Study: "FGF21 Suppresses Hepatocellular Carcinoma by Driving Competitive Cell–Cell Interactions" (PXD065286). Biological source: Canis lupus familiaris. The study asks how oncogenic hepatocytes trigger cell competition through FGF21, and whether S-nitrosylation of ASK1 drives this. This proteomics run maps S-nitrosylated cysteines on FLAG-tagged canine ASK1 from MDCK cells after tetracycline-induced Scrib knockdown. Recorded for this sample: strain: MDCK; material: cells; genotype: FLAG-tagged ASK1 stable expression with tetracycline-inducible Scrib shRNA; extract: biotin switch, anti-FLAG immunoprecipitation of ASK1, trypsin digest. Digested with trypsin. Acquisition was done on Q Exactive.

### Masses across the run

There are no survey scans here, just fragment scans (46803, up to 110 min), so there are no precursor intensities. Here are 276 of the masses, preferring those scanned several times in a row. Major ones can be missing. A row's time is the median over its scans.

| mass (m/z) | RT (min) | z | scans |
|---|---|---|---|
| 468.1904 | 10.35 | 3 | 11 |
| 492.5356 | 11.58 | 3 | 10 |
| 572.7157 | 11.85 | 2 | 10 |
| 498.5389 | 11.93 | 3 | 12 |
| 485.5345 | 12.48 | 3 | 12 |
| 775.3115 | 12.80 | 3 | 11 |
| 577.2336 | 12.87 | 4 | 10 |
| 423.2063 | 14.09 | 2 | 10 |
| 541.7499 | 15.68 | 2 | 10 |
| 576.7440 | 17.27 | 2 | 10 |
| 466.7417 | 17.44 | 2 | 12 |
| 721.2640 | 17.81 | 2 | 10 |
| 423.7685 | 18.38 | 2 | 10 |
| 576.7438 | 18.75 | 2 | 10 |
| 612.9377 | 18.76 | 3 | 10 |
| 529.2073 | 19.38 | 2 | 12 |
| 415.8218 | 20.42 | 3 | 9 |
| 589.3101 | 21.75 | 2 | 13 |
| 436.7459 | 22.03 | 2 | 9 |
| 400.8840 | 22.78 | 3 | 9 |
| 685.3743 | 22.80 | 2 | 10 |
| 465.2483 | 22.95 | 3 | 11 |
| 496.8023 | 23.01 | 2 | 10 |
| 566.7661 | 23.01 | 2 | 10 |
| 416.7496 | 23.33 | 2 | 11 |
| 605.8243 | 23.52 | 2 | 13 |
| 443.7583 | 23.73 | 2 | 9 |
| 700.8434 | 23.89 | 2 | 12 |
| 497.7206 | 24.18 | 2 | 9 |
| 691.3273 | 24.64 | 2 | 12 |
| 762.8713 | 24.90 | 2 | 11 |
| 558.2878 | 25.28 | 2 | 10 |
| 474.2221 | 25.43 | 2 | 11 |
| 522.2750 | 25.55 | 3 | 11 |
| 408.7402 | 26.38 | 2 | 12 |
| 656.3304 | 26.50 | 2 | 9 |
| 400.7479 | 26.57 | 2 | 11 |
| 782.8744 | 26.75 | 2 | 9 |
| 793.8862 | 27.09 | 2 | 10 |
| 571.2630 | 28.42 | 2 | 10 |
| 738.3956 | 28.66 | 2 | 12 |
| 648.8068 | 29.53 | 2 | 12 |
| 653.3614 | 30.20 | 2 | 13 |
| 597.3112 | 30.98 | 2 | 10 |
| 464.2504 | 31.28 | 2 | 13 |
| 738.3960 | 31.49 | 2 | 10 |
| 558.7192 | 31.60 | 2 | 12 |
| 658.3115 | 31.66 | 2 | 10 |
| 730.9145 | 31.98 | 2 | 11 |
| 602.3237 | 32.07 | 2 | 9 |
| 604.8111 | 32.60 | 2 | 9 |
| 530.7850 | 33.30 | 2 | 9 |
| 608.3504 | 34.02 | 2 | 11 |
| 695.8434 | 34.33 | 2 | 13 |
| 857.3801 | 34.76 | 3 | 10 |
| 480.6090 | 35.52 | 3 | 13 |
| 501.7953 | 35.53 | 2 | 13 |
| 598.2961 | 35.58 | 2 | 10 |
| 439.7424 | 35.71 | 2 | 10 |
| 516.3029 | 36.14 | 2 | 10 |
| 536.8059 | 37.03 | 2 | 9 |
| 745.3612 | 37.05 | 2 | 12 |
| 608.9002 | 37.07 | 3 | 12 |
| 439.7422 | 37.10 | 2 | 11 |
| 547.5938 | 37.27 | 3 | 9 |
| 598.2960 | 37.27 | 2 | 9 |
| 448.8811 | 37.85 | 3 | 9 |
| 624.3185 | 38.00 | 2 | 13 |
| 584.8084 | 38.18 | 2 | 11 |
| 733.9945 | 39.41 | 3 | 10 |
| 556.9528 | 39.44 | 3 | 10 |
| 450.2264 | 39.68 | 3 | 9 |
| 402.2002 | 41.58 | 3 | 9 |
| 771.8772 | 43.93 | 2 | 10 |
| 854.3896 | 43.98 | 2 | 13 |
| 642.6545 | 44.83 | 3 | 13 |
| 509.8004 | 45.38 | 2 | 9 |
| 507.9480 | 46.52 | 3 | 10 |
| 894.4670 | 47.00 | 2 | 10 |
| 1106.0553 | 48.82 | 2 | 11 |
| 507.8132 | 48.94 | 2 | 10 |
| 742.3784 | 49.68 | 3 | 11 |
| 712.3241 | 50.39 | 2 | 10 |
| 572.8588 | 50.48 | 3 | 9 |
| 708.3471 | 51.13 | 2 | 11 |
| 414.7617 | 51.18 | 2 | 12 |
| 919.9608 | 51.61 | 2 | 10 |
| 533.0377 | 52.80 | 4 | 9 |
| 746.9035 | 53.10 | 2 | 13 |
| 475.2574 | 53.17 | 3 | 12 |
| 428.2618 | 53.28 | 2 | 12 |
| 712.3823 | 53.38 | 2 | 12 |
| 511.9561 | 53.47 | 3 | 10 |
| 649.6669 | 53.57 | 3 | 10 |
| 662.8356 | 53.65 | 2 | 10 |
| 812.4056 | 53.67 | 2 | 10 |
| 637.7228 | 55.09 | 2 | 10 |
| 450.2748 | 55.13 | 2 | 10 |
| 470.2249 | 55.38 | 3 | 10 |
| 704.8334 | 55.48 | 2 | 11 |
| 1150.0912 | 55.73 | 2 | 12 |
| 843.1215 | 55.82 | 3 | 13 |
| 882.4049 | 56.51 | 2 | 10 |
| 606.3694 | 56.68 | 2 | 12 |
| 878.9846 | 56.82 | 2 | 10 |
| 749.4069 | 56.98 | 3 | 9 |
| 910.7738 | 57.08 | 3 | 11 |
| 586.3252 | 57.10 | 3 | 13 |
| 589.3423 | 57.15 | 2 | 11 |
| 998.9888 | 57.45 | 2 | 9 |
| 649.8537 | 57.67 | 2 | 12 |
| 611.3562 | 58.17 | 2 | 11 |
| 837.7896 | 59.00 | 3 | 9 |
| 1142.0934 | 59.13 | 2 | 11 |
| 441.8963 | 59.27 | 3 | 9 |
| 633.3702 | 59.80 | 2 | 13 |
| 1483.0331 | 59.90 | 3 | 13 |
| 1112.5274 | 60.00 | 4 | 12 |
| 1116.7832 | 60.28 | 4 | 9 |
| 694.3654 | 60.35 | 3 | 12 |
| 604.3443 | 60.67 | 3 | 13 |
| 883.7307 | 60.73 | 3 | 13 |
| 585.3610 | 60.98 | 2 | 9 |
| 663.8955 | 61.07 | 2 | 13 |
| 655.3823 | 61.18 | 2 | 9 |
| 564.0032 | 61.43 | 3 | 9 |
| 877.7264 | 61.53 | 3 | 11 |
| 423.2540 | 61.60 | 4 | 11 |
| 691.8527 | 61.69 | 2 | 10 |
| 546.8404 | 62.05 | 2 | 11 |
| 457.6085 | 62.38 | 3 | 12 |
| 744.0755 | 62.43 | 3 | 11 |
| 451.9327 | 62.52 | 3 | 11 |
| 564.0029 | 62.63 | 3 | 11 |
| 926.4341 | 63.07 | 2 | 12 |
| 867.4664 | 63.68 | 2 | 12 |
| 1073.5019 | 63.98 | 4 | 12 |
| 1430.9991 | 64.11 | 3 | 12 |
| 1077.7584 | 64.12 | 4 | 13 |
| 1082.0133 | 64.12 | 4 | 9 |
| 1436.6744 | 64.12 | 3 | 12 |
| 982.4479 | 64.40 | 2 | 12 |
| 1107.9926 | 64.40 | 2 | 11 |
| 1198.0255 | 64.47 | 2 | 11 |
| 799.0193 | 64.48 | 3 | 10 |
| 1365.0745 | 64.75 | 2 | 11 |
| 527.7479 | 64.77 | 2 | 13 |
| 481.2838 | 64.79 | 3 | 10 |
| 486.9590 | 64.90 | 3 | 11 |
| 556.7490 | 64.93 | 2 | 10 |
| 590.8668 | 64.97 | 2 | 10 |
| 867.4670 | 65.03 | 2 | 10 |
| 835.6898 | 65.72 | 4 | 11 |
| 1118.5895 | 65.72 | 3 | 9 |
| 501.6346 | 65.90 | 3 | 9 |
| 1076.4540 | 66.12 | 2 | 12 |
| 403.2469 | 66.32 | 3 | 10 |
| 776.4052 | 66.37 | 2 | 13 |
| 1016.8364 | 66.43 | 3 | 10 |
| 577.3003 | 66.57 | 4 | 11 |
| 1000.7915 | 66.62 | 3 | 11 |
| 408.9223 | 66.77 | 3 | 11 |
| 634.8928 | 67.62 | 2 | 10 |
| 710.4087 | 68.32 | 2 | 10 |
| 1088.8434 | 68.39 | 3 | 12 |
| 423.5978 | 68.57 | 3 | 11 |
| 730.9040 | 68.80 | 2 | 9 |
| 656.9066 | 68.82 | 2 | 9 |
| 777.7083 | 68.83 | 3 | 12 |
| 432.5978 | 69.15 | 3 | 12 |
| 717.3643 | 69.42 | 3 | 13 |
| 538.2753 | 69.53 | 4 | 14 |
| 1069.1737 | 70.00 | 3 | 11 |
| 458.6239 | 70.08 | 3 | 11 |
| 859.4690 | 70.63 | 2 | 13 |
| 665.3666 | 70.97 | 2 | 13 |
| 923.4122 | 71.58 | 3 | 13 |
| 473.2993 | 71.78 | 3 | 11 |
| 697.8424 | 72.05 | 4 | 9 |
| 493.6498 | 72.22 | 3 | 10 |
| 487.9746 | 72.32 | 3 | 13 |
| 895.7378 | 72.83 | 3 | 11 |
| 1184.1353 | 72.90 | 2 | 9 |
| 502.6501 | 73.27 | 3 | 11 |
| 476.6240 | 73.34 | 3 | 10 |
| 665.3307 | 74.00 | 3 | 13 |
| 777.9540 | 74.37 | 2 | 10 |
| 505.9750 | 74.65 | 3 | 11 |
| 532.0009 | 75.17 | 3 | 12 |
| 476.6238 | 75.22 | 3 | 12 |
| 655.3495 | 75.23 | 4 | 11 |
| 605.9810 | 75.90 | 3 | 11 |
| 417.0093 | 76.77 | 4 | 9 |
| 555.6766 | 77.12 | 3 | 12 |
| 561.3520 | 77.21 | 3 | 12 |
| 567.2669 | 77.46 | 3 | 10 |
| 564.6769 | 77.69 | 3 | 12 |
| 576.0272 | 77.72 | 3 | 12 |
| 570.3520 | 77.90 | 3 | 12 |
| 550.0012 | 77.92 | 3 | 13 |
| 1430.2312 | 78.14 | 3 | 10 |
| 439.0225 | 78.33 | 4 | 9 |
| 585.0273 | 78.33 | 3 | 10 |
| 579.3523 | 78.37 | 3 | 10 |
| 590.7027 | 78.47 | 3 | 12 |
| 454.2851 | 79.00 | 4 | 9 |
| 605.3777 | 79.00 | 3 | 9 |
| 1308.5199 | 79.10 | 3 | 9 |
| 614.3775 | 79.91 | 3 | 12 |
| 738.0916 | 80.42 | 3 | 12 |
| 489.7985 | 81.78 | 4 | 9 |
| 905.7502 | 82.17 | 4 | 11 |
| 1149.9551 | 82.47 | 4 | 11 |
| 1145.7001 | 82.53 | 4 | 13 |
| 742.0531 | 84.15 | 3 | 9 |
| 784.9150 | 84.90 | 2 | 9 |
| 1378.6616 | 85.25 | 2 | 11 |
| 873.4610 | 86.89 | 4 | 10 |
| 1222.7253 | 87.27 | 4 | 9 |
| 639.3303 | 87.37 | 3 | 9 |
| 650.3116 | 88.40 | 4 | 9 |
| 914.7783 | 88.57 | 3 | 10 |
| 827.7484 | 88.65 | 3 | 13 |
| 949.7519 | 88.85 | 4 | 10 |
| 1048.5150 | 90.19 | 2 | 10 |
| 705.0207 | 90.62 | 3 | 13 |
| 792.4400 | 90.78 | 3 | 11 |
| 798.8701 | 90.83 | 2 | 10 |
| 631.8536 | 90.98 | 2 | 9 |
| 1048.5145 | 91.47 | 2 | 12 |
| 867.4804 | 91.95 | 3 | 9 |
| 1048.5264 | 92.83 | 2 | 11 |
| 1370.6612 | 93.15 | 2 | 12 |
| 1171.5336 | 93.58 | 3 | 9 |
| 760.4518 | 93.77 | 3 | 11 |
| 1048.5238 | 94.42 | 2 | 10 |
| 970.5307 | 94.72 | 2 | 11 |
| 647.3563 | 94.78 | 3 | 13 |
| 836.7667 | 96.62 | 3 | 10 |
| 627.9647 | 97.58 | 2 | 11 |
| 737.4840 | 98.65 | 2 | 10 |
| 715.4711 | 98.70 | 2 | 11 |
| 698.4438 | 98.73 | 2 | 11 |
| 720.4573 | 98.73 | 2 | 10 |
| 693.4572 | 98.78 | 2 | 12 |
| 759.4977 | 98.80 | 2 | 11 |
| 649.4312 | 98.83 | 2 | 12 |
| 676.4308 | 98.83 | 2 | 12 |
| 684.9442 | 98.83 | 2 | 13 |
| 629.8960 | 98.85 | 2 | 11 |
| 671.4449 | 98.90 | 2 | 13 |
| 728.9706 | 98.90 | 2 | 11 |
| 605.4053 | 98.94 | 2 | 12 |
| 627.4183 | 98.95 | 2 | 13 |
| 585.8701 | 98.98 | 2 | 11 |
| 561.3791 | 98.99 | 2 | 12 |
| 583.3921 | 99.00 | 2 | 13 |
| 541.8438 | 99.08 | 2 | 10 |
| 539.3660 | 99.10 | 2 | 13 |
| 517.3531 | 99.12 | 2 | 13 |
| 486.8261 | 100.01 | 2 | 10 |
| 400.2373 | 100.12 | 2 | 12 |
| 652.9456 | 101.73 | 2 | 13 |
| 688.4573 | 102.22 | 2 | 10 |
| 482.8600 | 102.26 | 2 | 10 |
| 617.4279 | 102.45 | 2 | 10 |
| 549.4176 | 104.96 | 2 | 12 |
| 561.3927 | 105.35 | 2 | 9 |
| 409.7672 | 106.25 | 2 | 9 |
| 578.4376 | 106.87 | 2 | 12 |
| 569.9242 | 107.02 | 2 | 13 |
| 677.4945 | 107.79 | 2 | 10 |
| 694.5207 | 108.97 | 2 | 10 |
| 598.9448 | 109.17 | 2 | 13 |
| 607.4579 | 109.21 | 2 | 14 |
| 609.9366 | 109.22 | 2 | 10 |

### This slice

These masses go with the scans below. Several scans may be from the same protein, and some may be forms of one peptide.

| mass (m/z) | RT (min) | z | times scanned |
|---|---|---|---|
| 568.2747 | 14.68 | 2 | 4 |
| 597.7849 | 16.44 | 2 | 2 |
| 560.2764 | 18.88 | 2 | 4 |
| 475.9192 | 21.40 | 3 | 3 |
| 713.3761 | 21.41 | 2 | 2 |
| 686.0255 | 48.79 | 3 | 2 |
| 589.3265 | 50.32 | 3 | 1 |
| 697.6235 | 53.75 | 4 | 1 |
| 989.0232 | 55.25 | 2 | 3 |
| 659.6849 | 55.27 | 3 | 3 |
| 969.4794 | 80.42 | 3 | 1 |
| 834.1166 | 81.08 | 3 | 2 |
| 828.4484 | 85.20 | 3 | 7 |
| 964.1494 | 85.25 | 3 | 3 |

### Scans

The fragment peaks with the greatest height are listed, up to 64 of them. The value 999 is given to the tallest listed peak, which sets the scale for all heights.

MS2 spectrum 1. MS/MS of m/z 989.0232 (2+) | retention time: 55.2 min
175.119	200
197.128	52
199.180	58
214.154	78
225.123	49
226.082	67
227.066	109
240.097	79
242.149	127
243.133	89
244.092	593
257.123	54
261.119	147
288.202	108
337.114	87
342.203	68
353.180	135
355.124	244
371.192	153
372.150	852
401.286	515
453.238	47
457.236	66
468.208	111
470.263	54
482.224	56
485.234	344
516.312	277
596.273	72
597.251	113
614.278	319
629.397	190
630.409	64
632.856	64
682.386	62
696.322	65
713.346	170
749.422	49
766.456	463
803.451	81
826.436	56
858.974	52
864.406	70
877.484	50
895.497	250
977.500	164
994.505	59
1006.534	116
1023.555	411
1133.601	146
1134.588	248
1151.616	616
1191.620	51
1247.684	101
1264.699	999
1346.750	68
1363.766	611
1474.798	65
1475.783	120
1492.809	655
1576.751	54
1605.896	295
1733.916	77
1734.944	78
Likeliest peptide: DQQLEVLQQEHLDLLR
Certainty: 99%
Protein: Golgin A3 (GOLGA3, A0A8C0PBI3)
Ion assignments:
ion	m/z
y1	175.119
int QL-CO	214.154
int LE-H2O	225.123
b2-H2O	226.082
b2-NH3	227.066
int QL	242.149
int LE	243.133
b2	244.092
int QQ	257.123
y2	288.202
int LEV	342.203
int QLE-H2O	353.180
b3-NH3	355.124
int QLE	371.192
b3	372.150
y3	401.286
a4	457.236
b4-NH3	468.208
int QLEV	470.263
b4	485.234
y4	516.312
b5-NH3	597.251
b5	614.278
y5	629.397
y10^2	632.856
y11^2	682.386
b6-NH3	696.322
b6	713.346
y6-NH3	749.422
y6	766.456
y13^2	803.451
b7	826.436
y14-NH3^2	858.974
y7-H2O	877.484
y7	895.497
y8-NH3	1006.534
y8	1023.555
y9-H2O	1133.601
y9-NH3	1134.588
y9	1151.616
y10	1264.699
y11-NH3	1346.750
y11	1363.766
y12-H2O	1474.798
y12-NH3	1475.783
y12	1492.809
b13	1576.751
y13	1605.896

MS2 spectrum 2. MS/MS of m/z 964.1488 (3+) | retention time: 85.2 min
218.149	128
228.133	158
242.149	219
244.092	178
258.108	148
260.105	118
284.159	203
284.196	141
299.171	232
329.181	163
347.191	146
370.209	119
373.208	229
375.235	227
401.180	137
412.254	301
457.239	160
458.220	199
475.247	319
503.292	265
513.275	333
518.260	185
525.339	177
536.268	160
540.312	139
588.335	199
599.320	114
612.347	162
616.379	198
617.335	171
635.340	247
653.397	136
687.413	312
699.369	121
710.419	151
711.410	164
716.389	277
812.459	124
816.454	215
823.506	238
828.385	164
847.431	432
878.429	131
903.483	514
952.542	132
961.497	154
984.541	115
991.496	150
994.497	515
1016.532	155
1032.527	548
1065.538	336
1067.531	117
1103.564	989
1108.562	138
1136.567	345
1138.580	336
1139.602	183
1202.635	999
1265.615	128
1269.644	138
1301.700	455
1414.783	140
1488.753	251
Likeliest peptide: IAVQLQGIEADMLDQEAAFMQIQEAK
Certainty: 99%
Protein: Golgin A3 (GOLGA3, A0A8C0PBI3)
Ion assignments:
ion	m/z
y2	218.149
b3	284.196
int AVQ	299.171
y3-H2O	329.181
y3	347.191
int QLQ	370.209
b4	412.254
y4-H2O	457.239
y4-NH3	458.220
y4	475.247
b5	525.339
y5	588.335
b6	653.397
y6-NH3	699.369
b7	710.419
y6	716.389
b8	823.506
y7	847.431
b9	952.542
y8	994.497
y9	1065.538
y10	1136.567
y11	1265.615
b12	1269.644

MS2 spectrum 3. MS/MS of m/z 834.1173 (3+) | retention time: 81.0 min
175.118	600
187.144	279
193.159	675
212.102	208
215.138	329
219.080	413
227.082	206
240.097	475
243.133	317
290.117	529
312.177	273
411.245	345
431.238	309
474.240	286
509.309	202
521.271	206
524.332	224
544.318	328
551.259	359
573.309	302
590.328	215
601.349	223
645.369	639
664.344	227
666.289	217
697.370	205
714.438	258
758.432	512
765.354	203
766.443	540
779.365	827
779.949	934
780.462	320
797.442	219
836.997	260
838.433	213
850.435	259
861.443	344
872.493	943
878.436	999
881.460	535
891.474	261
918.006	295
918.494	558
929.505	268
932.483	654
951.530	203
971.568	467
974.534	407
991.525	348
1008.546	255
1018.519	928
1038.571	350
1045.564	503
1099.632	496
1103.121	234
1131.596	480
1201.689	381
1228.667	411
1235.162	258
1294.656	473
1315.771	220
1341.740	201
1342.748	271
Likeliest peptide: M[+15.9949]AALAVSLEQQLEQVNLTLQQR with an M+1 precursor
Certainty: 98%
Protein: Golgin A3 (GOLGA3, A0A8C0PBI3)
Ion assignments:
ion	m/z
y1	175.118
b2	219.080
b3	290.117
y3	431.238
b5	474.240
b6-CH4SO	509.309
y4	544.318
b6	573.309
y5	645.369
y7	872.493
y8	971.568
y9	1099.632
y10	1228.667
y11	1341.740
y11 isotope	1342.748

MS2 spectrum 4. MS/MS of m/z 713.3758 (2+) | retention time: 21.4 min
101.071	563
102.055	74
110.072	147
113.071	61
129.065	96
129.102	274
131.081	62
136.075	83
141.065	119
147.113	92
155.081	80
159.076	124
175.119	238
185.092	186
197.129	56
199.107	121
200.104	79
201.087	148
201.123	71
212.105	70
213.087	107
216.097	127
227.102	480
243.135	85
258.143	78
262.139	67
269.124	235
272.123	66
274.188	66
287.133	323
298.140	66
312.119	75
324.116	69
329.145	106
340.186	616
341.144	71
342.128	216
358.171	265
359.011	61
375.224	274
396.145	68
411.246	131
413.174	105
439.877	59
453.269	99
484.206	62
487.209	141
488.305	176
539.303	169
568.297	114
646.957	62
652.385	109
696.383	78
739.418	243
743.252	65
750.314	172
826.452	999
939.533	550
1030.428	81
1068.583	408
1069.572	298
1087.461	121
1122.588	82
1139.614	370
Likeliest peptide: ASQAEISSLQHVR
Certainty: 99%
Protein: Golgin A3 (GOLGA3, A0A8C0PBI3)
Ion assignments:
ion	m/z
immonium Q	101.071
immonium E	102.055
immonium H	110.072
a2	131.081
b2-H2O	141.065
b2	159.076
y1	175.119
int QA	200.104
int AE	201.087
int IS	201.123
int SQ	216.097
int EI	243.135
b3-H2O	269.124
y2	274.188
b3	287.133
int QAE	329.145
b4-NH3	341.144
b4	358.171
y3	411.246
b5	487.209
y4	539.303
y5	652.385
y6	739.418
y7	826.452
y8	939.533
y9	1068.583
y10-NH3	1122.588
y10	1139.614

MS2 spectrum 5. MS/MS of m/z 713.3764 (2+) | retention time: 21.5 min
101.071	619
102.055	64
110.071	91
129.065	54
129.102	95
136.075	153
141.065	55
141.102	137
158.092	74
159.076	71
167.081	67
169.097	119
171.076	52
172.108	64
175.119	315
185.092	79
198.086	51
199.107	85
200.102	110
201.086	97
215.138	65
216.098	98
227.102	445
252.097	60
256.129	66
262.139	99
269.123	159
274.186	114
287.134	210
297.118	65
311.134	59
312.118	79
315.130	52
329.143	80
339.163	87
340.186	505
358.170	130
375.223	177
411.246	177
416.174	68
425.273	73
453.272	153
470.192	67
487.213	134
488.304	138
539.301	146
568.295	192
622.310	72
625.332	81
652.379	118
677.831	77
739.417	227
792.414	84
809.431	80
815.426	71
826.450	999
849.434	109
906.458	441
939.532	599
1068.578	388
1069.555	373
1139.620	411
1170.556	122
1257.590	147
Same precursor as scan 4 and at about the same time. Recurring here: that scan's y2, y3, y4, y6, y7, y8, y9 and y10.
Likeliest peptide: ASQAEISSLQHVR
Certainty: 99%
Protein: Golgin A3 (GOLGA3, A0A8C0PBI3)
Ion assignments:
ion	m/z
immonium Q	101.071
immonium E	102.055
immonium H	110.071
b2-H2O	141.065
y1-NH3	158.092
b2	159.076
int QA-CO	172.108
y1	175.119
int SQ-H2O	198.086
int QA	200.102
int AE	201.086
int SQ	216.098
b3-H2O	269.123
y2	274.186
b3	287.134
int QAE-H2O	311.134
int QAE	329.143
b4	358.170
y3	411.246
int SQAE	416.174
b5	487.213
y4	539.301
y11-H2O^2	625.332
y6	739.417
y7-NH3	809.431
y7	826.450
y8	939.532
y9	1068.578
y10	1139.620
Probable second peptide in the scan: APSTYGGGLSVSSSR (2+, m/z 713.35): b2 169.097, b3 256.129, y6 622.310, y8 792.414, y9 849.434, y10 906.458

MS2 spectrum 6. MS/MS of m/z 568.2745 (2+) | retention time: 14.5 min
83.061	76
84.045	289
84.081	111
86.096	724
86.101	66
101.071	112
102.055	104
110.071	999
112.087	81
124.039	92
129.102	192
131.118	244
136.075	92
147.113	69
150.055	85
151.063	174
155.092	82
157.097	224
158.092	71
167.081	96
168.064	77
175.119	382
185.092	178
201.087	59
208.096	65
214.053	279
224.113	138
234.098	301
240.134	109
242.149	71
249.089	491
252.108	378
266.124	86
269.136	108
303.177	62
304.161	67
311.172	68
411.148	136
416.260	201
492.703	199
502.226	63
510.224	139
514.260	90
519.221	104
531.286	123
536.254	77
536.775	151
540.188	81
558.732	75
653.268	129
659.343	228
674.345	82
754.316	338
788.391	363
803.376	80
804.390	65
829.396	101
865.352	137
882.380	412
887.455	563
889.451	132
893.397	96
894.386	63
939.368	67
Likeliest peptide: TM[+15.9949]VEQDLQR
Certainty: 99%
Protein: Golgin A3 (GOLGA3, A0A8C0PBI3)
Ion assignments:
ion	m/z
immonium E-H2O	84.045
immonium L/I	86.096
immonium Q	101.071
immonium E	102.055
immonium R-NH3	112.087
y1-NH3	158.092
y1	175.119
b2-CH4SO	185.092
b2	249.089
y2	303.177
y3	416.260
y4-NH3	514.260
y4	531.286
y5	659.343
y6	788.391
y7	887.455

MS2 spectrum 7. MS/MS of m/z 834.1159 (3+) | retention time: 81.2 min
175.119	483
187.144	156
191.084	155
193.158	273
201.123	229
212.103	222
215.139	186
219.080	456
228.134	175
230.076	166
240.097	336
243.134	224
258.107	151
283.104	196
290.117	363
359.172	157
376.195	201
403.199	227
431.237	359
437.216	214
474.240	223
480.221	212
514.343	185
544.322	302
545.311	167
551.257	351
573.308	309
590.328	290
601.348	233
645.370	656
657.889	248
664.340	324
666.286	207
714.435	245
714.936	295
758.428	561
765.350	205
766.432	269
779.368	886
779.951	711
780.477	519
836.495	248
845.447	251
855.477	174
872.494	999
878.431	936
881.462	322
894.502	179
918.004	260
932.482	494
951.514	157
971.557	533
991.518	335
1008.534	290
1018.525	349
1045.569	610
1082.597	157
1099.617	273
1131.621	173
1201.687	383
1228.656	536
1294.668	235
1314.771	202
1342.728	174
Likeliest peptide: M[+15.9949]AALAVSLEQQLEQVNLTLQQR with an M+1 precursor
Certainty: 99%
Protein: Golgin A3 (GOLGA3, A0A8C0PBI3)
Ion assignments:
ion	m/z
y1	175.119
a2	191.084
b2	219.080
b3	290.117
b4	403.199
y3	431.237
b5	474.240
y4	544.322
a6	545.311
b6	573.308
y5	645.370
y7-NH3	855.477
y7	872.494
y8	971.557
y9-NH3	1082.597
y9	1099.617
y10	1228.656

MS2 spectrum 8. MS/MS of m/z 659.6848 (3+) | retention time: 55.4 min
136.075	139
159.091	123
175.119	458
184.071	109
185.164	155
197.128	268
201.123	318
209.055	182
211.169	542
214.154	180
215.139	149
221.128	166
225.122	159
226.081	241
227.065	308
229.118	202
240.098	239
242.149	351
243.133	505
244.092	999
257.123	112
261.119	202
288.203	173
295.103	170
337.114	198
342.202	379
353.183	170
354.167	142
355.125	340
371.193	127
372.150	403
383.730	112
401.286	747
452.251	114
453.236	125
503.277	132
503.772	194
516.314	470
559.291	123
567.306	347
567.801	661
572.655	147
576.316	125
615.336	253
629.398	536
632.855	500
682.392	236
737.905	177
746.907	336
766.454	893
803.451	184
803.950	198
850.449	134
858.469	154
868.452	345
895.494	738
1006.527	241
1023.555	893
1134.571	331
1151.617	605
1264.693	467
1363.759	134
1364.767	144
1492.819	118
The same neutral mass as scan 1, in a different charge state and at about the same time. Recurring here: that scan's y8, y9, y10, y10^2, y11, y11^2, y12 and y13^2.
Likeliest peptide: DQQLEVLQQEHLDLLR
Certainty: 99%
Protein: Golgin A3 (GOLGA3, A0A8C0PBI3)
Ion assignments:
ion	m/z
y1	175.119
int EV-CO	201.123
int QL-CO	214.154
int LE-CO	215.139
int LE-H2O	225.122
b2-H2O	226.081
b2-NH3	227.065
int EV	229.118
int QL	242.149
int LE	243.133
b2	244.092
int QQ	257.123
y2	288.203
int LEV	342.202
int QLE-H2O	353.183
b3-NH3	355.125
int QLE	371.193
b3	372.150
y6^2	383.730
y3	401.286
y8-H2O^2	503.277
y8-NH3^2	503.772
y4	516.314
y9-H2O^2	567.306
y9-NH3^2	567.801
y9^2	576.316
y5	629.398
y10^2	632.855
y11^2	682.392
y12-H2O^2	737.905
y12^2	746.907
y6	766.454
y13^2	803.451
y13^2 isotope	803.950
y14-H2O^2	858.469
y7	895.494
y8-NH3	1006.527
y8	1023.555
y9	1151.617
y10	1264.693
y11	1363.759
y11 isotope	1364.767
y12	1492.819

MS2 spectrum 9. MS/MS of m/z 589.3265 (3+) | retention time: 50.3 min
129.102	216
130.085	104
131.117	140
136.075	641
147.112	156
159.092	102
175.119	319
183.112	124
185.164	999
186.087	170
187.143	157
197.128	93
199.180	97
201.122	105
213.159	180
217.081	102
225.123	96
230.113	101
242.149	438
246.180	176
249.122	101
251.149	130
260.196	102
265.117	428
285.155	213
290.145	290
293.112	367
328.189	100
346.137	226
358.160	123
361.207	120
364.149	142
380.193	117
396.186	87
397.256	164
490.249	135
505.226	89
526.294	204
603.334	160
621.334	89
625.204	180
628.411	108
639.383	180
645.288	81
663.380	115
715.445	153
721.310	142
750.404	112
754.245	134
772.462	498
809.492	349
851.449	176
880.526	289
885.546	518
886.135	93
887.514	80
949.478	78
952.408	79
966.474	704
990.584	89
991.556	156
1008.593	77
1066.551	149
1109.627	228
Likeliest peptide: IQVGQMTQAGLLEHLK
Certainty: 99%
Protein: Golgin A3 (GOLGA3, A0A8C0PBI3)
Ion assignments:
ion	m/z
y1-H2O	129.102
y1-NH3	130.085
y1	147.112
b2-NH3	225.123
b2	242.149
y2	260.196
int QVG	285.155
int LEH	380.193
y3	397.256
b5	526.294
y5	639.383
y7	809.492
y8	880.526
y9-H2O	990.584
y9-NH3	991.556
y9	1008.593
y10	1109.627

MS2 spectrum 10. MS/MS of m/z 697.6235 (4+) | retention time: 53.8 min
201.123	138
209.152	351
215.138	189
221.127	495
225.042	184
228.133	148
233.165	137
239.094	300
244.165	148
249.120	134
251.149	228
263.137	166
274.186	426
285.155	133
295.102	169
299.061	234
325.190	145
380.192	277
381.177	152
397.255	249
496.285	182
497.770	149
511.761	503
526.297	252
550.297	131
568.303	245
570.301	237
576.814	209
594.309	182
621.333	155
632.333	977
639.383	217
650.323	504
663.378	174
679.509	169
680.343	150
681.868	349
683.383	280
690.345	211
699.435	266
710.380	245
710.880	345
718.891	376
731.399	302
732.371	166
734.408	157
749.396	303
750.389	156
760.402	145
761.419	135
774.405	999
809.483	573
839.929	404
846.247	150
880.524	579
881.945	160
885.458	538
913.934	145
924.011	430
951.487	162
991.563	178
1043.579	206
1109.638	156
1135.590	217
Against scan 9, the neutral mass is about 1021.51 Da heavier. Shared peaks include that scan's y3, y5, y7, y8 and y10.
Likeliest peptide: VRLQGEMAHIQVGQMTQAGLLEHLK
Certainty: 99%
Protein: Golgin A3 (GOLGA3, A0A8C0PBI3)
Ion assignments:
ion	m/z
int QV	228.133
int HI	251.149
int QVG	285.155
int LEH	380.192
y3	397.255
y9-NH3^2	496.285
b9^2	511.761
y4	526.297
b10^2	568.303
b11^2	632.333
y5	639.383
b12^2	681.868
b6	683.383
b13^2	710.380
b13^2 isotope	710.880
b14^2	774.405
y7	809.483
b15^2	839.929
y8	880.524
b16-NH3^2	881.945
b8	885.458
y9-NH3	991.563
y10	1109.638
b10	1135.590

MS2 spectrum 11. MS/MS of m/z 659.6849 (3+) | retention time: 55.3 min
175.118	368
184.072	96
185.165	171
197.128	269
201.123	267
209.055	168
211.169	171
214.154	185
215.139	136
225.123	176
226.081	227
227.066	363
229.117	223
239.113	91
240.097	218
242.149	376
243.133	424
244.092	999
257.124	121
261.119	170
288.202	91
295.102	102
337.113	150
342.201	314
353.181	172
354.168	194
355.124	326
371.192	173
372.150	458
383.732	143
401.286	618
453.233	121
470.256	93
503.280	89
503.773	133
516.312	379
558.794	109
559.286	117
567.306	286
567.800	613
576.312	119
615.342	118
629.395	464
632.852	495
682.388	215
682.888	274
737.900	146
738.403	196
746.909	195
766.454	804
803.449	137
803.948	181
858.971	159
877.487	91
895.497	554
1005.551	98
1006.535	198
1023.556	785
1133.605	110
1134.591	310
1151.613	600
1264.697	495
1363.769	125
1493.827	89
The same precursor as scan 8 and at about the same time. Recurring here: that scan's y9, y9^2, y10, y10^2, y11, y11^2, y12^2 and y13^2.
Likeliest peptide: DQQLEVLQQEHLDLLR
Certainty: 99%
Protein: Golgin A3 (GOLGA3, A0A8C0PBI3)
Ion assignments:
ion	m/z
y1	175.118
int EV-CO	201.123
int QL-CO	214.154
int LE-CO	215.139
int LE-H2O	225.123
b2-H2O	226.081
b2-NH3	227.066
int EV	229.117
int QL	242.149
int LE	243.133
b2	244.092
int QQ	257.124
y2	288.202
int LEV	342.201
int QLE-H2O	353.181
b3-NH3	355.124
int QLE	371.192
b3	372.150
y6^2	383.732
y3	401.286
y8-H2O^2	503.280
y8-NH3^2	503.773
y4	516.312
y9-H2O^2	567.306
y9-NH3^2	567.800
y9^2	576.312
y5	629.395
y10^2	632.852
y11^2	682.388
y11^2 isotope	682.888
y12-H2O^2	737.900
y12-H2O^2 isotope	738.403
y12^2	746.909
y6	766.454
y13^2	803.449
y13^2 isotope	803.948
y14-NH3^2	858.971
y7-H2O	877.487
y7	895.497
y8-H2O	1005.551
y8-NH3	1006.535
y8	1023.556
y9-H2O	1133.605
y9-NH3	1134.591
y9	1151.613
y10	1264.697
y11	1363.769

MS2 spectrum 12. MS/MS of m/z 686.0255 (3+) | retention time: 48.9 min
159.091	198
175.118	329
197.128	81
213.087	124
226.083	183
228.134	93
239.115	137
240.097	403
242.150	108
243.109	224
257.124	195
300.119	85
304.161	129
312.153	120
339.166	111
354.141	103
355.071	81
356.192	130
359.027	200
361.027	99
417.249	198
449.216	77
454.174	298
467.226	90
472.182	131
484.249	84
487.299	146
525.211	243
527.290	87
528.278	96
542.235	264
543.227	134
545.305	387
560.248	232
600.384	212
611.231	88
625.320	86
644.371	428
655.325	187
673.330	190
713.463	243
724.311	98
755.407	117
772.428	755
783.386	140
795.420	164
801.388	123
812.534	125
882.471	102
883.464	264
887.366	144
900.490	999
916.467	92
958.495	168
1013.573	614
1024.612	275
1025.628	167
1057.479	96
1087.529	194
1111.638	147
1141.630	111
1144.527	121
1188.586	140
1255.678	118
Likeliest peptide: QQMTALQNQLQQVQLER
Certainty: 99%
Protein: Golgin A3 (GOLGA3, A0A8C0PBI3)
Ion assignments:
ion	m/z
y1	175.118
int QV	228.134
b2-H2O	239.115
b2-NH3	240.097
int LQ	242.150
int QN	243.109
b2	257.124
y2	304.161
int LQN	356.192
y3	417.249
b4-NH3	472.182
int LQNQ	484.249
y4-H2O	527.290
y4-NH3	528.278
b5-H2O	542.235
b5-NH3	543.227
y4	545.305
b5	560.248
y5	644.371
b6-H2O	655.325
b6	673.330
y6-NH3	755.407
y6	772.428
b7-H2O	783.386
b7	801.388
y7-H2O	882.471
y7-NH3	883.464
y7	900.490
y8	1013.573
y9	1141.630
y10	1255.678

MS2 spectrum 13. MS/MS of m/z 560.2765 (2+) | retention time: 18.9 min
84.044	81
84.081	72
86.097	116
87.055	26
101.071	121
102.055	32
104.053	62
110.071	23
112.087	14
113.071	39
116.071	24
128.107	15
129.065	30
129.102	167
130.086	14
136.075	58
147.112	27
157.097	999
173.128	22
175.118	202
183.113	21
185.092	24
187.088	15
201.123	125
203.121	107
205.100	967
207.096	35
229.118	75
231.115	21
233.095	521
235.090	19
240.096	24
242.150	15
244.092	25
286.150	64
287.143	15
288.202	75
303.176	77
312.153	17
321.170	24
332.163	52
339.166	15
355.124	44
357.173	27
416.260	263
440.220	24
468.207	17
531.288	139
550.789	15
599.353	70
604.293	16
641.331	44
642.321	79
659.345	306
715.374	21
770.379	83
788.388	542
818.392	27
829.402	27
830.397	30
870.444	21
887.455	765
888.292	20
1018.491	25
Relative to scan 6, this peptide measures about 16.00 Da lighter. Shared peaks include scan 6's y1, y2, y3, y4, y5, y6 and y7. Shifted by that mass: that scan's b2 to 233.095.
Likeliest peptide: TMVEQDLQR
Certainty: 99%
Protein: Golgin A3 (GOLGA3, A0A8C0PBI3)
Ion assignments:
ion	m/z
immonium E-H2O	84.044
immonium L/I	86.097
immonium Q	101.071
immonium E	102.055
immonium M	104.053
immonium R-NH3	112.087
y1	175.118
int VE-CO	201.123
int MV-CO	203.121
a2	205.100
int VE	229.118
int MV	231.115
b2	233.095
int LQ	242.150
int QD	244.092
y2-NH3	286.150
y2	303.176
y5-H2O^2	321.170
b3	332.163
int VEQ-H2O	339.166
int VEQ	357.173
y3	416.260
y4	531.288
y5-H2O	641.331
y5-NH3	642.321
y5	659.345
y6-H2O	770.379
y6	788.388
y7	887.455
y8	1018.491

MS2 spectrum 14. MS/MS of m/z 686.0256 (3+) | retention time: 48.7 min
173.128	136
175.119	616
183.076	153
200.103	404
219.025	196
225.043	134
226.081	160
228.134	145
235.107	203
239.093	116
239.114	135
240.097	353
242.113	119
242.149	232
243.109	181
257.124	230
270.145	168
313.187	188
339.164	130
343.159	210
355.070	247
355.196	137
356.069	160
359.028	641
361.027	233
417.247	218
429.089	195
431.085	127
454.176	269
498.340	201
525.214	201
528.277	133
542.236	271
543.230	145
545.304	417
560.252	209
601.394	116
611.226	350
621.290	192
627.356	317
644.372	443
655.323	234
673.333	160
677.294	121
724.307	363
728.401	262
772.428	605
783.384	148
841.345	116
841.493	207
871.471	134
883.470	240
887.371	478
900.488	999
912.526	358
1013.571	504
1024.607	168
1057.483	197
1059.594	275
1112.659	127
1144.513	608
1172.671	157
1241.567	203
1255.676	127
Same precursor as scan 12 and at about the same time. Recurring here: that scan's y1, y3, y4, y5, y6, y7, y8 and y10.
Likeliest peptide: QQMTALQNQLQQVQLER
Certainty: 99%
Protein: Golgin A3 (GOLGA3, A0A8C0PBI3)
Ion assignments:
ion	m/z
y1	175.119
int QV	228.134
b2-H2O	239.114
b2-NH3	240.097
int LQ	242.149
int QN	243.109
b2	257.124
y3	417.247
y4-NH3	528.277
b5-H2O	542.236
y4	545.304
b5	560.252
y5	644.372
b6-H2O	655.323
b6	673.333
y6	772.428
b7-H2O	783.384
y7-NH3	883.470
y7	900.488
y8	1013.571
y10	1255.676
Probable second peptide in the scan: AQLFALTGVQPAR (2+, m/z 686.39): b2 200.103, b3 313.187, y6 627.356, y7 728.401, y8 841.493, y9 912.526, y10 1059.594, y11 1172.671

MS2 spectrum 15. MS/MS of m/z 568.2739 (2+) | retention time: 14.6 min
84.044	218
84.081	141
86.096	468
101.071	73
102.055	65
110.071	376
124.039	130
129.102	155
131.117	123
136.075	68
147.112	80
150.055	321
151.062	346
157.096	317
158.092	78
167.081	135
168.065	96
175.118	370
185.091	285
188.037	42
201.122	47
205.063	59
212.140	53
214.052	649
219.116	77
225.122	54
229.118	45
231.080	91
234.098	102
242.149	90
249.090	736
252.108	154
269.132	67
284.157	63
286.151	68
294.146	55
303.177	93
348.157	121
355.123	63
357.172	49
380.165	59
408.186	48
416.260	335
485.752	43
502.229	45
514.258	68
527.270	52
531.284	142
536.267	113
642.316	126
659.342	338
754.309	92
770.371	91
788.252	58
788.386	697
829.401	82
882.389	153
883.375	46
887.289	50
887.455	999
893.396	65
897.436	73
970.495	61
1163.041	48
Same precursor as scan 6 and at about the same time. Recurring here: scan 6's b2, y1, y2, y3, y4, y5, y6 and y7.
Likeliest peptide: TM[+15.9949]VEQDLQR
Certainty: 99%
Protein: Golgin A3 (GOLGA3, A0A8C0PBI3)
Ion assignments:
ion	m/z
immonium E-H2O	84.044
immonium L/I	86.096
immonium Q	101.071
immonium E	102.055
y1-NH3	158.092
y1	175.118
b2-CH4SO	185.091
int VE-CO	201.122
int VE	229.118
b2-H2O	231.080
int LQ	242.149
b2	249.090
b3-CH4SO	284.157
y2-NH3	286.151
y2	303.177
b3	348.157
y3	416.260
y4-NH3	514.258
y4	531.284
y5-NH3	642.316
y5	659.342
y6-H2O	770.371
y6	788.386
y7	887.455
y8-CH4SO	970.495

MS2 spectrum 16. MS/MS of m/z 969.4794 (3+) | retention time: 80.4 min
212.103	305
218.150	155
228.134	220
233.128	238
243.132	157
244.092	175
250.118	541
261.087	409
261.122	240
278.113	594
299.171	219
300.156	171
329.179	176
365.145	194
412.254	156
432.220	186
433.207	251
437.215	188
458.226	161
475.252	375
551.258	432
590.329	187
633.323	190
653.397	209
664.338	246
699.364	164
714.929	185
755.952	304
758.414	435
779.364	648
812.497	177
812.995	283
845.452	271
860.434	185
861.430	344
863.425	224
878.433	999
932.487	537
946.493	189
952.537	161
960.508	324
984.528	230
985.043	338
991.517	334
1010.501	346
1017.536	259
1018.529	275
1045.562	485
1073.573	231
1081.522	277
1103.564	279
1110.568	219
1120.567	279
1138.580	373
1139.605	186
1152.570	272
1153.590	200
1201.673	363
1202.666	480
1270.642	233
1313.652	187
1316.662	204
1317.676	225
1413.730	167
Against scan 2, this peptide measures about 15.99 Da heavier. Recurring here: that scan's b4, b6, b9, y2 and y4. Moved by the same mass: that scan's y7 to 863.425, y8 to 1010.501, y9 to 1081.522, y10 to 1152.570.
Likeliest peptide: IAVQLQGIEADMLDQEAAFM[+15.9949]QIQEAK
Certainty: 90%
Protein: Golgin A3 (GOLGA3, A0A8C0PBI3)
Ion assignments:
ion	m/z
y2	218.150
y3-H2O	329.179
b4	412.254
y7^2	432.220
y4-NH3	458.226
y4	475.252
b6	653.397
y6-NH3	699.364
y7	863.425
y8-CH4SO	946.493
b9	952.537
y8	1010.501
y9-CH4SO	1017.536
y9	1081.522
y10	1152.570

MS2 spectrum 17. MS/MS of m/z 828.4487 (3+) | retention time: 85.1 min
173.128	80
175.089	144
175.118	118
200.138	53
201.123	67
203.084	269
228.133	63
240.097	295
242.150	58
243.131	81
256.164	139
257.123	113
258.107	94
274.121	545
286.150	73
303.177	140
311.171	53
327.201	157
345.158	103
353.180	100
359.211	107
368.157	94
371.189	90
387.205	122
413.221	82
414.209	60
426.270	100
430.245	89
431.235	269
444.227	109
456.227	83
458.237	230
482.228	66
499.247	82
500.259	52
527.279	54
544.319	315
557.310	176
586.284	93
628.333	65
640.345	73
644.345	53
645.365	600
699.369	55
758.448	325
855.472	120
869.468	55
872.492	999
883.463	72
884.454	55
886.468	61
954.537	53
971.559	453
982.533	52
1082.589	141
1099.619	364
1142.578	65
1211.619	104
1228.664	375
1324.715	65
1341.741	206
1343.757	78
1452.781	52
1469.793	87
Likeliest peptide: MAALAVSLEQQLEQVNLTLQQR
Certainty: 99%
Protein: Golgin A3 (GOLGA3, A0A8C0PBI3)
Ion assignments:
ion	m/z
int SL-CO	173.128
a2	175.089
y1	175.118
int QV-CO	200.138
int SL	201.123
b2	203.084
int QV	228.133
int EQ-H2O	240.097
int QL	242.150
int LE	243.131
int AAL	256.164
int QQ	257.123
int EQ	258.107
b3	274.121
y2-NH3	286.150
y2	303.177
int VNL	327.201
int LEQ-H2O	353.180
a4	359.211
int LEQ	371.189
b4	387.205
y3-NH3	414.209
a5	430.245
y3	431.235
b5	458.237
int LEQQ	499.247
y4	544.319
b6	557.310
y5-NH3	628.333
b7	644.345
y5	645.365
y6	758.448
y7-NH3	855.472
y7	872.492
b9	886.468
y8-NH3	954.537
y8	971.559
y9-NH3	1082.589
y9	1099.619
b11	1142.578
y10	1228.664
y11-NH3	1324.715
y11	1341.741
y12-NH3	1452.781
y12	1469.793

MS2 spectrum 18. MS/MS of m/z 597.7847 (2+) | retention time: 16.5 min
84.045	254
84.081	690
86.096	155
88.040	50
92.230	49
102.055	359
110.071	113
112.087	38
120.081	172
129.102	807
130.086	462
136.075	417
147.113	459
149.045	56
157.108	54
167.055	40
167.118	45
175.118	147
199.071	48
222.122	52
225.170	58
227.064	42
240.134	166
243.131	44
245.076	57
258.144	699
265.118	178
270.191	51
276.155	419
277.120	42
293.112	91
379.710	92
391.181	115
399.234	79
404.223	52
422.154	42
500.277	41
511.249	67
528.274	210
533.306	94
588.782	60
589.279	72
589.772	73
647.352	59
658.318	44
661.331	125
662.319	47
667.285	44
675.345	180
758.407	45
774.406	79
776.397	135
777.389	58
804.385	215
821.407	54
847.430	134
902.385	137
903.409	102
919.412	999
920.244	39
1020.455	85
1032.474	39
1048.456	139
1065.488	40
Likeliest peptide: RLEEFEDEK
Certainty: 99%
Protein: Golgin A3 (GOLGA3, A0A8C0PBI3)
Ion assignments:
ion	m/z
immonium E-H2O	84.045
immonium K-NH3	84.081
immonium L/I	86.096
immonium D	88.040
immonium E	102.055
immonium R-NH3	112.087
immonium F	120.081
y1-H2O	129.102
y1-NH3	130.086
y1	147.113
int ED-H2O	227.064
int LE	243.131
int ED	245.076
y2-H2O	258.144
b2	270.191
y2	276.155
int EF	277.120
y3	391.181
b3	399.234
b4-NH3	511.249
b4	528.274
p-H2O^2	588.782
p-H2O^2 isotope	589.279
a5	647.352
b5-NH3	658.318
y5	667.285
b5	675.345
a6	776.397
b6	804.385
b7-NH3	902.385
b7	919.412
y8-H2O	1020.455
b8	1048.456

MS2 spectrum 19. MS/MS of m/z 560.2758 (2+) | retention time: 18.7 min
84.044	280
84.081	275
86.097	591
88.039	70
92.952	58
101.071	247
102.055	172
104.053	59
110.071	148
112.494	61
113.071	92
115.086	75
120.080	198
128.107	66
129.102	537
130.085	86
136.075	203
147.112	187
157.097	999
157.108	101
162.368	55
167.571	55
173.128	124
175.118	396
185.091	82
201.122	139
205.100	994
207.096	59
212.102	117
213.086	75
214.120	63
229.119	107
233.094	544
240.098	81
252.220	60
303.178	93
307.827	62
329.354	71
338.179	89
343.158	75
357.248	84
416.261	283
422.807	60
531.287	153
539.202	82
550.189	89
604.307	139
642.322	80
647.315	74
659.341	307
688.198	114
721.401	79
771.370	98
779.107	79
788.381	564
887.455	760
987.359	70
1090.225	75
The same precursor as scan 13 and at about the same time. Recurring here: that scan's b2, y1, y2, y3, y4, y5, y6 and y7.
Likeliest peptide: TMVEQDLQR
Certainty: 99%
Protein: Golgin A3 (GOLGA3, A0A8C0PBI3)
Ion assignments:
ion	m/z
immonium E-H2O	84.044
immonium L/I	86.097
immonium D	88.039
immonium Q	101.071
immonium E	102.055
immonium M	104.053
y1-H2O	157.108
y1	175.118
int VE-CO	201.122
a2	205.100
int VE	229.119
b2	233.094
y2	303.178
y3	416.261
y4	531.287
y5-NH3	642.322
y5	659.341
y6-NH3	771.370
y6	788.381
y7	887.455

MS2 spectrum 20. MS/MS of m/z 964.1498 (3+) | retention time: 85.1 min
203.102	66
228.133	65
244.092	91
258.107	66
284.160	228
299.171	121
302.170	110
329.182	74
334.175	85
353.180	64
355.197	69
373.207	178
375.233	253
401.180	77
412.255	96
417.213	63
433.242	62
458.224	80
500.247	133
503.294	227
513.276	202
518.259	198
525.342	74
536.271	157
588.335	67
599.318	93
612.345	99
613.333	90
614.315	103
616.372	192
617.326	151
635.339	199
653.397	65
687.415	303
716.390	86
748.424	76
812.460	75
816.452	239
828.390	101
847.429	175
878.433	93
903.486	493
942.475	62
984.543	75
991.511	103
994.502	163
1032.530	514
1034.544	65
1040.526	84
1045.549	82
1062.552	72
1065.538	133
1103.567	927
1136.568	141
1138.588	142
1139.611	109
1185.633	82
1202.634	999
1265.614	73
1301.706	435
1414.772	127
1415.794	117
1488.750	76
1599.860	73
The same precursor as scan 2 and at about the same time. The peaks in common include that scan's b6, y5, y6, y7, y8, y9, y10 and y11.
Likeliest peptide: IAVQLQGIEADMLDQEAAFMQIQEAK
Certainty: 90%
Protein: Golgin A3 (GOLGA3, A0A8C0PBI3)
Ion assignments:
ion	m/z
y3-H2O	329.182
b4	412.255
y4-NH3	458.224
b5	525.342
y5	588.335
b6	653.397
y6	716.390
y7	847.429
y8	994.502
y9	1065.538
y10	1136.568
y11	1265.614

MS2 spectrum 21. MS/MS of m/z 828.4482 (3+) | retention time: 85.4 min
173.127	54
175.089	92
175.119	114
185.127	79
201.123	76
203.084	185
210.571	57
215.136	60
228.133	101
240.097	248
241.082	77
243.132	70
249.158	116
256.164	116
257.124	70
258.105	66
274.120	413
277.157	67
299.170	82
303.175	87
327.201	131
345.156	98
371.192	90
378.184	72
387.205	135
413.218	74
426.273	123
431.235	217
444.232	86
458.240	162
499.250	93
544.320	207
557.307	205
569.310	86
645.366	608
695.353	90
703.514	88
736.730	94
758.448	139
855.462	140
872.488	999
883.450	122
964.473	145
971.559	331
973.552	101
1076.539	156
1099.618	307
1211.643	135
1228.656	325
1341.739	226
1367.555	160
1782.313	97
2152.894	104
The same precursor as scan 17 and at about the same time. Recurring here: scan 17's y4, y5, y6, y7, y8, y9, y10 and y11.
Likeliest peptide: MAALAVSLEQQLEQVNLTLQQR
Certainty: 99%
Protein: Golgin A3 (GOLGA3, A0A8C0PBI3)
Ion assignments:
ion	m/z
int SL-CO	173.127
a2	175.089
y1	175.119
int AL	185.127
int SL	201.123
b2	203.084
int LT	215.136
int QV	228.133
int EQ-H2O	240.097
int LE	243.132
int AAL	256.164
int QQ	257.124
int EQ	258.105
b3	274.120
y2	303.175
int VNL	327.201
int LEQ	371.192
b4	387.205
y3	431.235
b5	458.240
int LEQQ	499.250
y4	544.320
b6	557.307
y5	645.366
y6	758.448
y7-NH3	855.462
y7	872.488
y8	971.559
y9	1099.618
y10-NH3	1211.643
y10	1228.656
y11	1341.739

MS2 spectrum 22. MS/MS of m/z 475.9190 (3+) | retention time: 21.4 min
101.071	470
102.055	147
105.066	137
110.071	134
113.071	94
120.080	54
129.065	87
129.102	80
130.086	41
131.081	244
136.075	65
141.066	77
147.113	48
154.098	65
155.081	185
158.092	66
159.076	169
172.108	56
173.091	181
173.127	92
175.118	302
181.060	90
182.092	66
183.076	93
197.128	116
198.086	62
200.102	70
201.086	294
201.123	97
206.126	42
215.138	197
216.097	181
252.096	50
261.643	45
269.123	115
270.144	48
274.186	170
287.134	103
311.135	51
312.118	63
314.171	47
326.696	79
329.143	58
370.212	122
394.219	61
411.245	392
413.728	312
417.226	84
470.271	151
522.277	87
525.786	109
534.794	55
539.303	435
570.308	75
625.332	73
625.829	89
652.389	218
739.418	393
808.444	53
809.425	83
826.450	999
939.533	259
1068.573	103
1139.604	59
The same neutral mass as scan 4, in a different charge state and at about the same time. Shared peaks include scan 4's y3, y4, y5, y6, y7, y8, y9 and y10.
Likeliest peptide: ASQAEISSLQHVR
Certainty: 99%
Protein: Golgin A3 (GOLGA3, A0A8C0PBI3)
Ion assignments:
ion	m/z
immonium Q	101.071
immonium E	102.055
immonium H	110.071
a2	131.081
b2-H2O	141.066
y1-NH3	158.092
b2	159.076
int QA-CO	172.108
int AE-CO	173.091
int IS-CO	173.127
y1	175.118
int AE-H2O	183.076
int SQ-H2O	198.086
int QA	200.102
int AE	201.086
int IS	201.123
y3^2	206.126
int SQ	216.097
y4-NH3^2	261.643
b3-H2O	269.123
y2	274.186
b3	287.134
int QAE-H2O	311.135
int AEI	314.171
y5^2	326.696
int QAE	329.143
y6^2	370.212
y3-NH3	394.219
y3	411.245
y7^2	413.728
y8^2	470.271
y4-NH3	522.277
y9-H2O^2	525.786
y9^2	534.794
y4	539.303
y10^2	570.308
y11-H2O^2	625.332
y11-NH3^2	625.829
y5	652.389
y6	739.418
y7-H2O	808.444
y7-NH3	809.425
y7	826.450
y8	939.533
y9	1068.573
y10	1139.604

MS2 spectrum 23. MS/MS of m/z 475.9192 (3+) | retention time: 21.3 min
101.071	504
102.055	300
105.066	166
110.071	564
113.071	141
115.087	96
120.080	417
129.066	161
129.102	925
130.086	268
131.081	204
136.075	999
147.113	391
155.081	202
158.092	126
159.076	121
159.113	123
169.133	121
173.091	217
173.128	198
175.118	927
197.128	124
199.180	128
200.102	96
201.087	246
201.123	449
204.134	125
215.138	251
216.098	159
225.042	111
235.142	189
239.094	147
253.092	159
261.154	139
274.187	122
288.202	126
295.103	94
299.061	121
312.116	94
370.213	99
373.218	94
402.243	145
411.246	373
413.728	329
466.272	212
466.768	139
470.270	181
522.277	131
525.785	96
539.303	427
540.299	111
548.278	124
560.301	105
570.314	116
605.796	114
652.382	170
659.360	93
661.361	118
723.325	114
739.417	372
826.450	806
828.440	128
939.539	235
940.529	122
The same precursor as scan 22 and at about the same time. Recurring here: scan 22's y5, y6, y6^2, y7, y7^2, y8, y8^2 and y10^2.
Likeliest peptide: ASQAEISSLQHVR
Certainty: 99%
Protein: Golgin A3 (GOLGA3, A0A8C0PBI3)
Ion assignments:
ion	m/z
immonium Q	101.071
immonium E	102.055
immonium H	110.071
a2	131.081
y1-NH3	158.092
b2	159.076
y1	175.118
y2	274.187
y6^2	370.213
y3	411.246
y7^2	413.728
y8^2	470.270
y4-NH3	522.277
y9-H2O^2	525.785
y4	539.303
y10^2	570.314
y5	652.382
y6	739.417
y7	826.450
y8	939.539

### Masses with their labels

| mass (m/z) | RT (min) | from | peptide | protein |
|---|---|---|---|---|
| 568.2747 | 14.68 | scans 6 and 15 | TM[+15.9949]VEQDLQR | GOLGA3 |
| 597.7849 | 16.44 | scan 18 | RLEEFEDEK | GOLGA3 |
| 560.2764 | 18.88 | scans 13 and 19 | TMVEQDLQR | GOLGA3 |
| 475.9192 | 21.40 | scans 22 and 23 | ASQAEISSLQHVR | GOLGA3 |
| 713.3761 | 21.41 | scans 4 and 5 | ASQAEISSLQHVR | GOLGA3 |
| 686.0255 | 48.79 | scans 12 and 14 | QQMTALQNQLQQVQLER | GOLGA3 |
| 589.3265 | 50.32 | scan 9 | IQVGQMTQAGLLEHLK | GOLGA3 |
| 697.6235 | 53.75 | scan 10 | VRLQGEMAHIQVGQMTQAGLLEHLK | GOLGA3 |
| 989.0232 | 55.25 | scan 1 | DQQLEVLQQEHLDLLR | GOLGA3 |
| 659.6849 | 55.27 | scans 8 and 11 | DQQLEVLQQEHLDLLR | GOLGA3 |
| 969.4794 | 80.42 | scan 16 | IAVQLQGIEADMLDQEAAFM[+15.9949]QIQEAK | GOLGA3 |
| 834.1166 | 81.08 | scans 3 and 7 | M[+15.9949]AALAVSLEQQLEQVNLTLQQR with an M+1 precursor | GOLGA3 |
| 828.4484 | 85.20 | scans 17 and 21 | MAALAVSLEQQLEQVNLTLQQR | GOLGA3 |
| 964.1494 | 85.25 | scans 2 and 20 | IAVQLQGIEADMLDQEAAFMQIQEAK | GOLGA3 |

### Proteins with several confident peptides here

- Scans 1, 2, 3, 4, 5, 6, 7, 8, 9, 10, 11, 12, 13, 14, 15, 16, 17, 18, 19, 20, 21, 22 and 23: 9 peptides of Golgin A3 (GOLGA3, A0A8C0PBI3). These scans cover residues 528-544, 553-565, 580-604, 628-671 and 677-714 of its 1498 residues.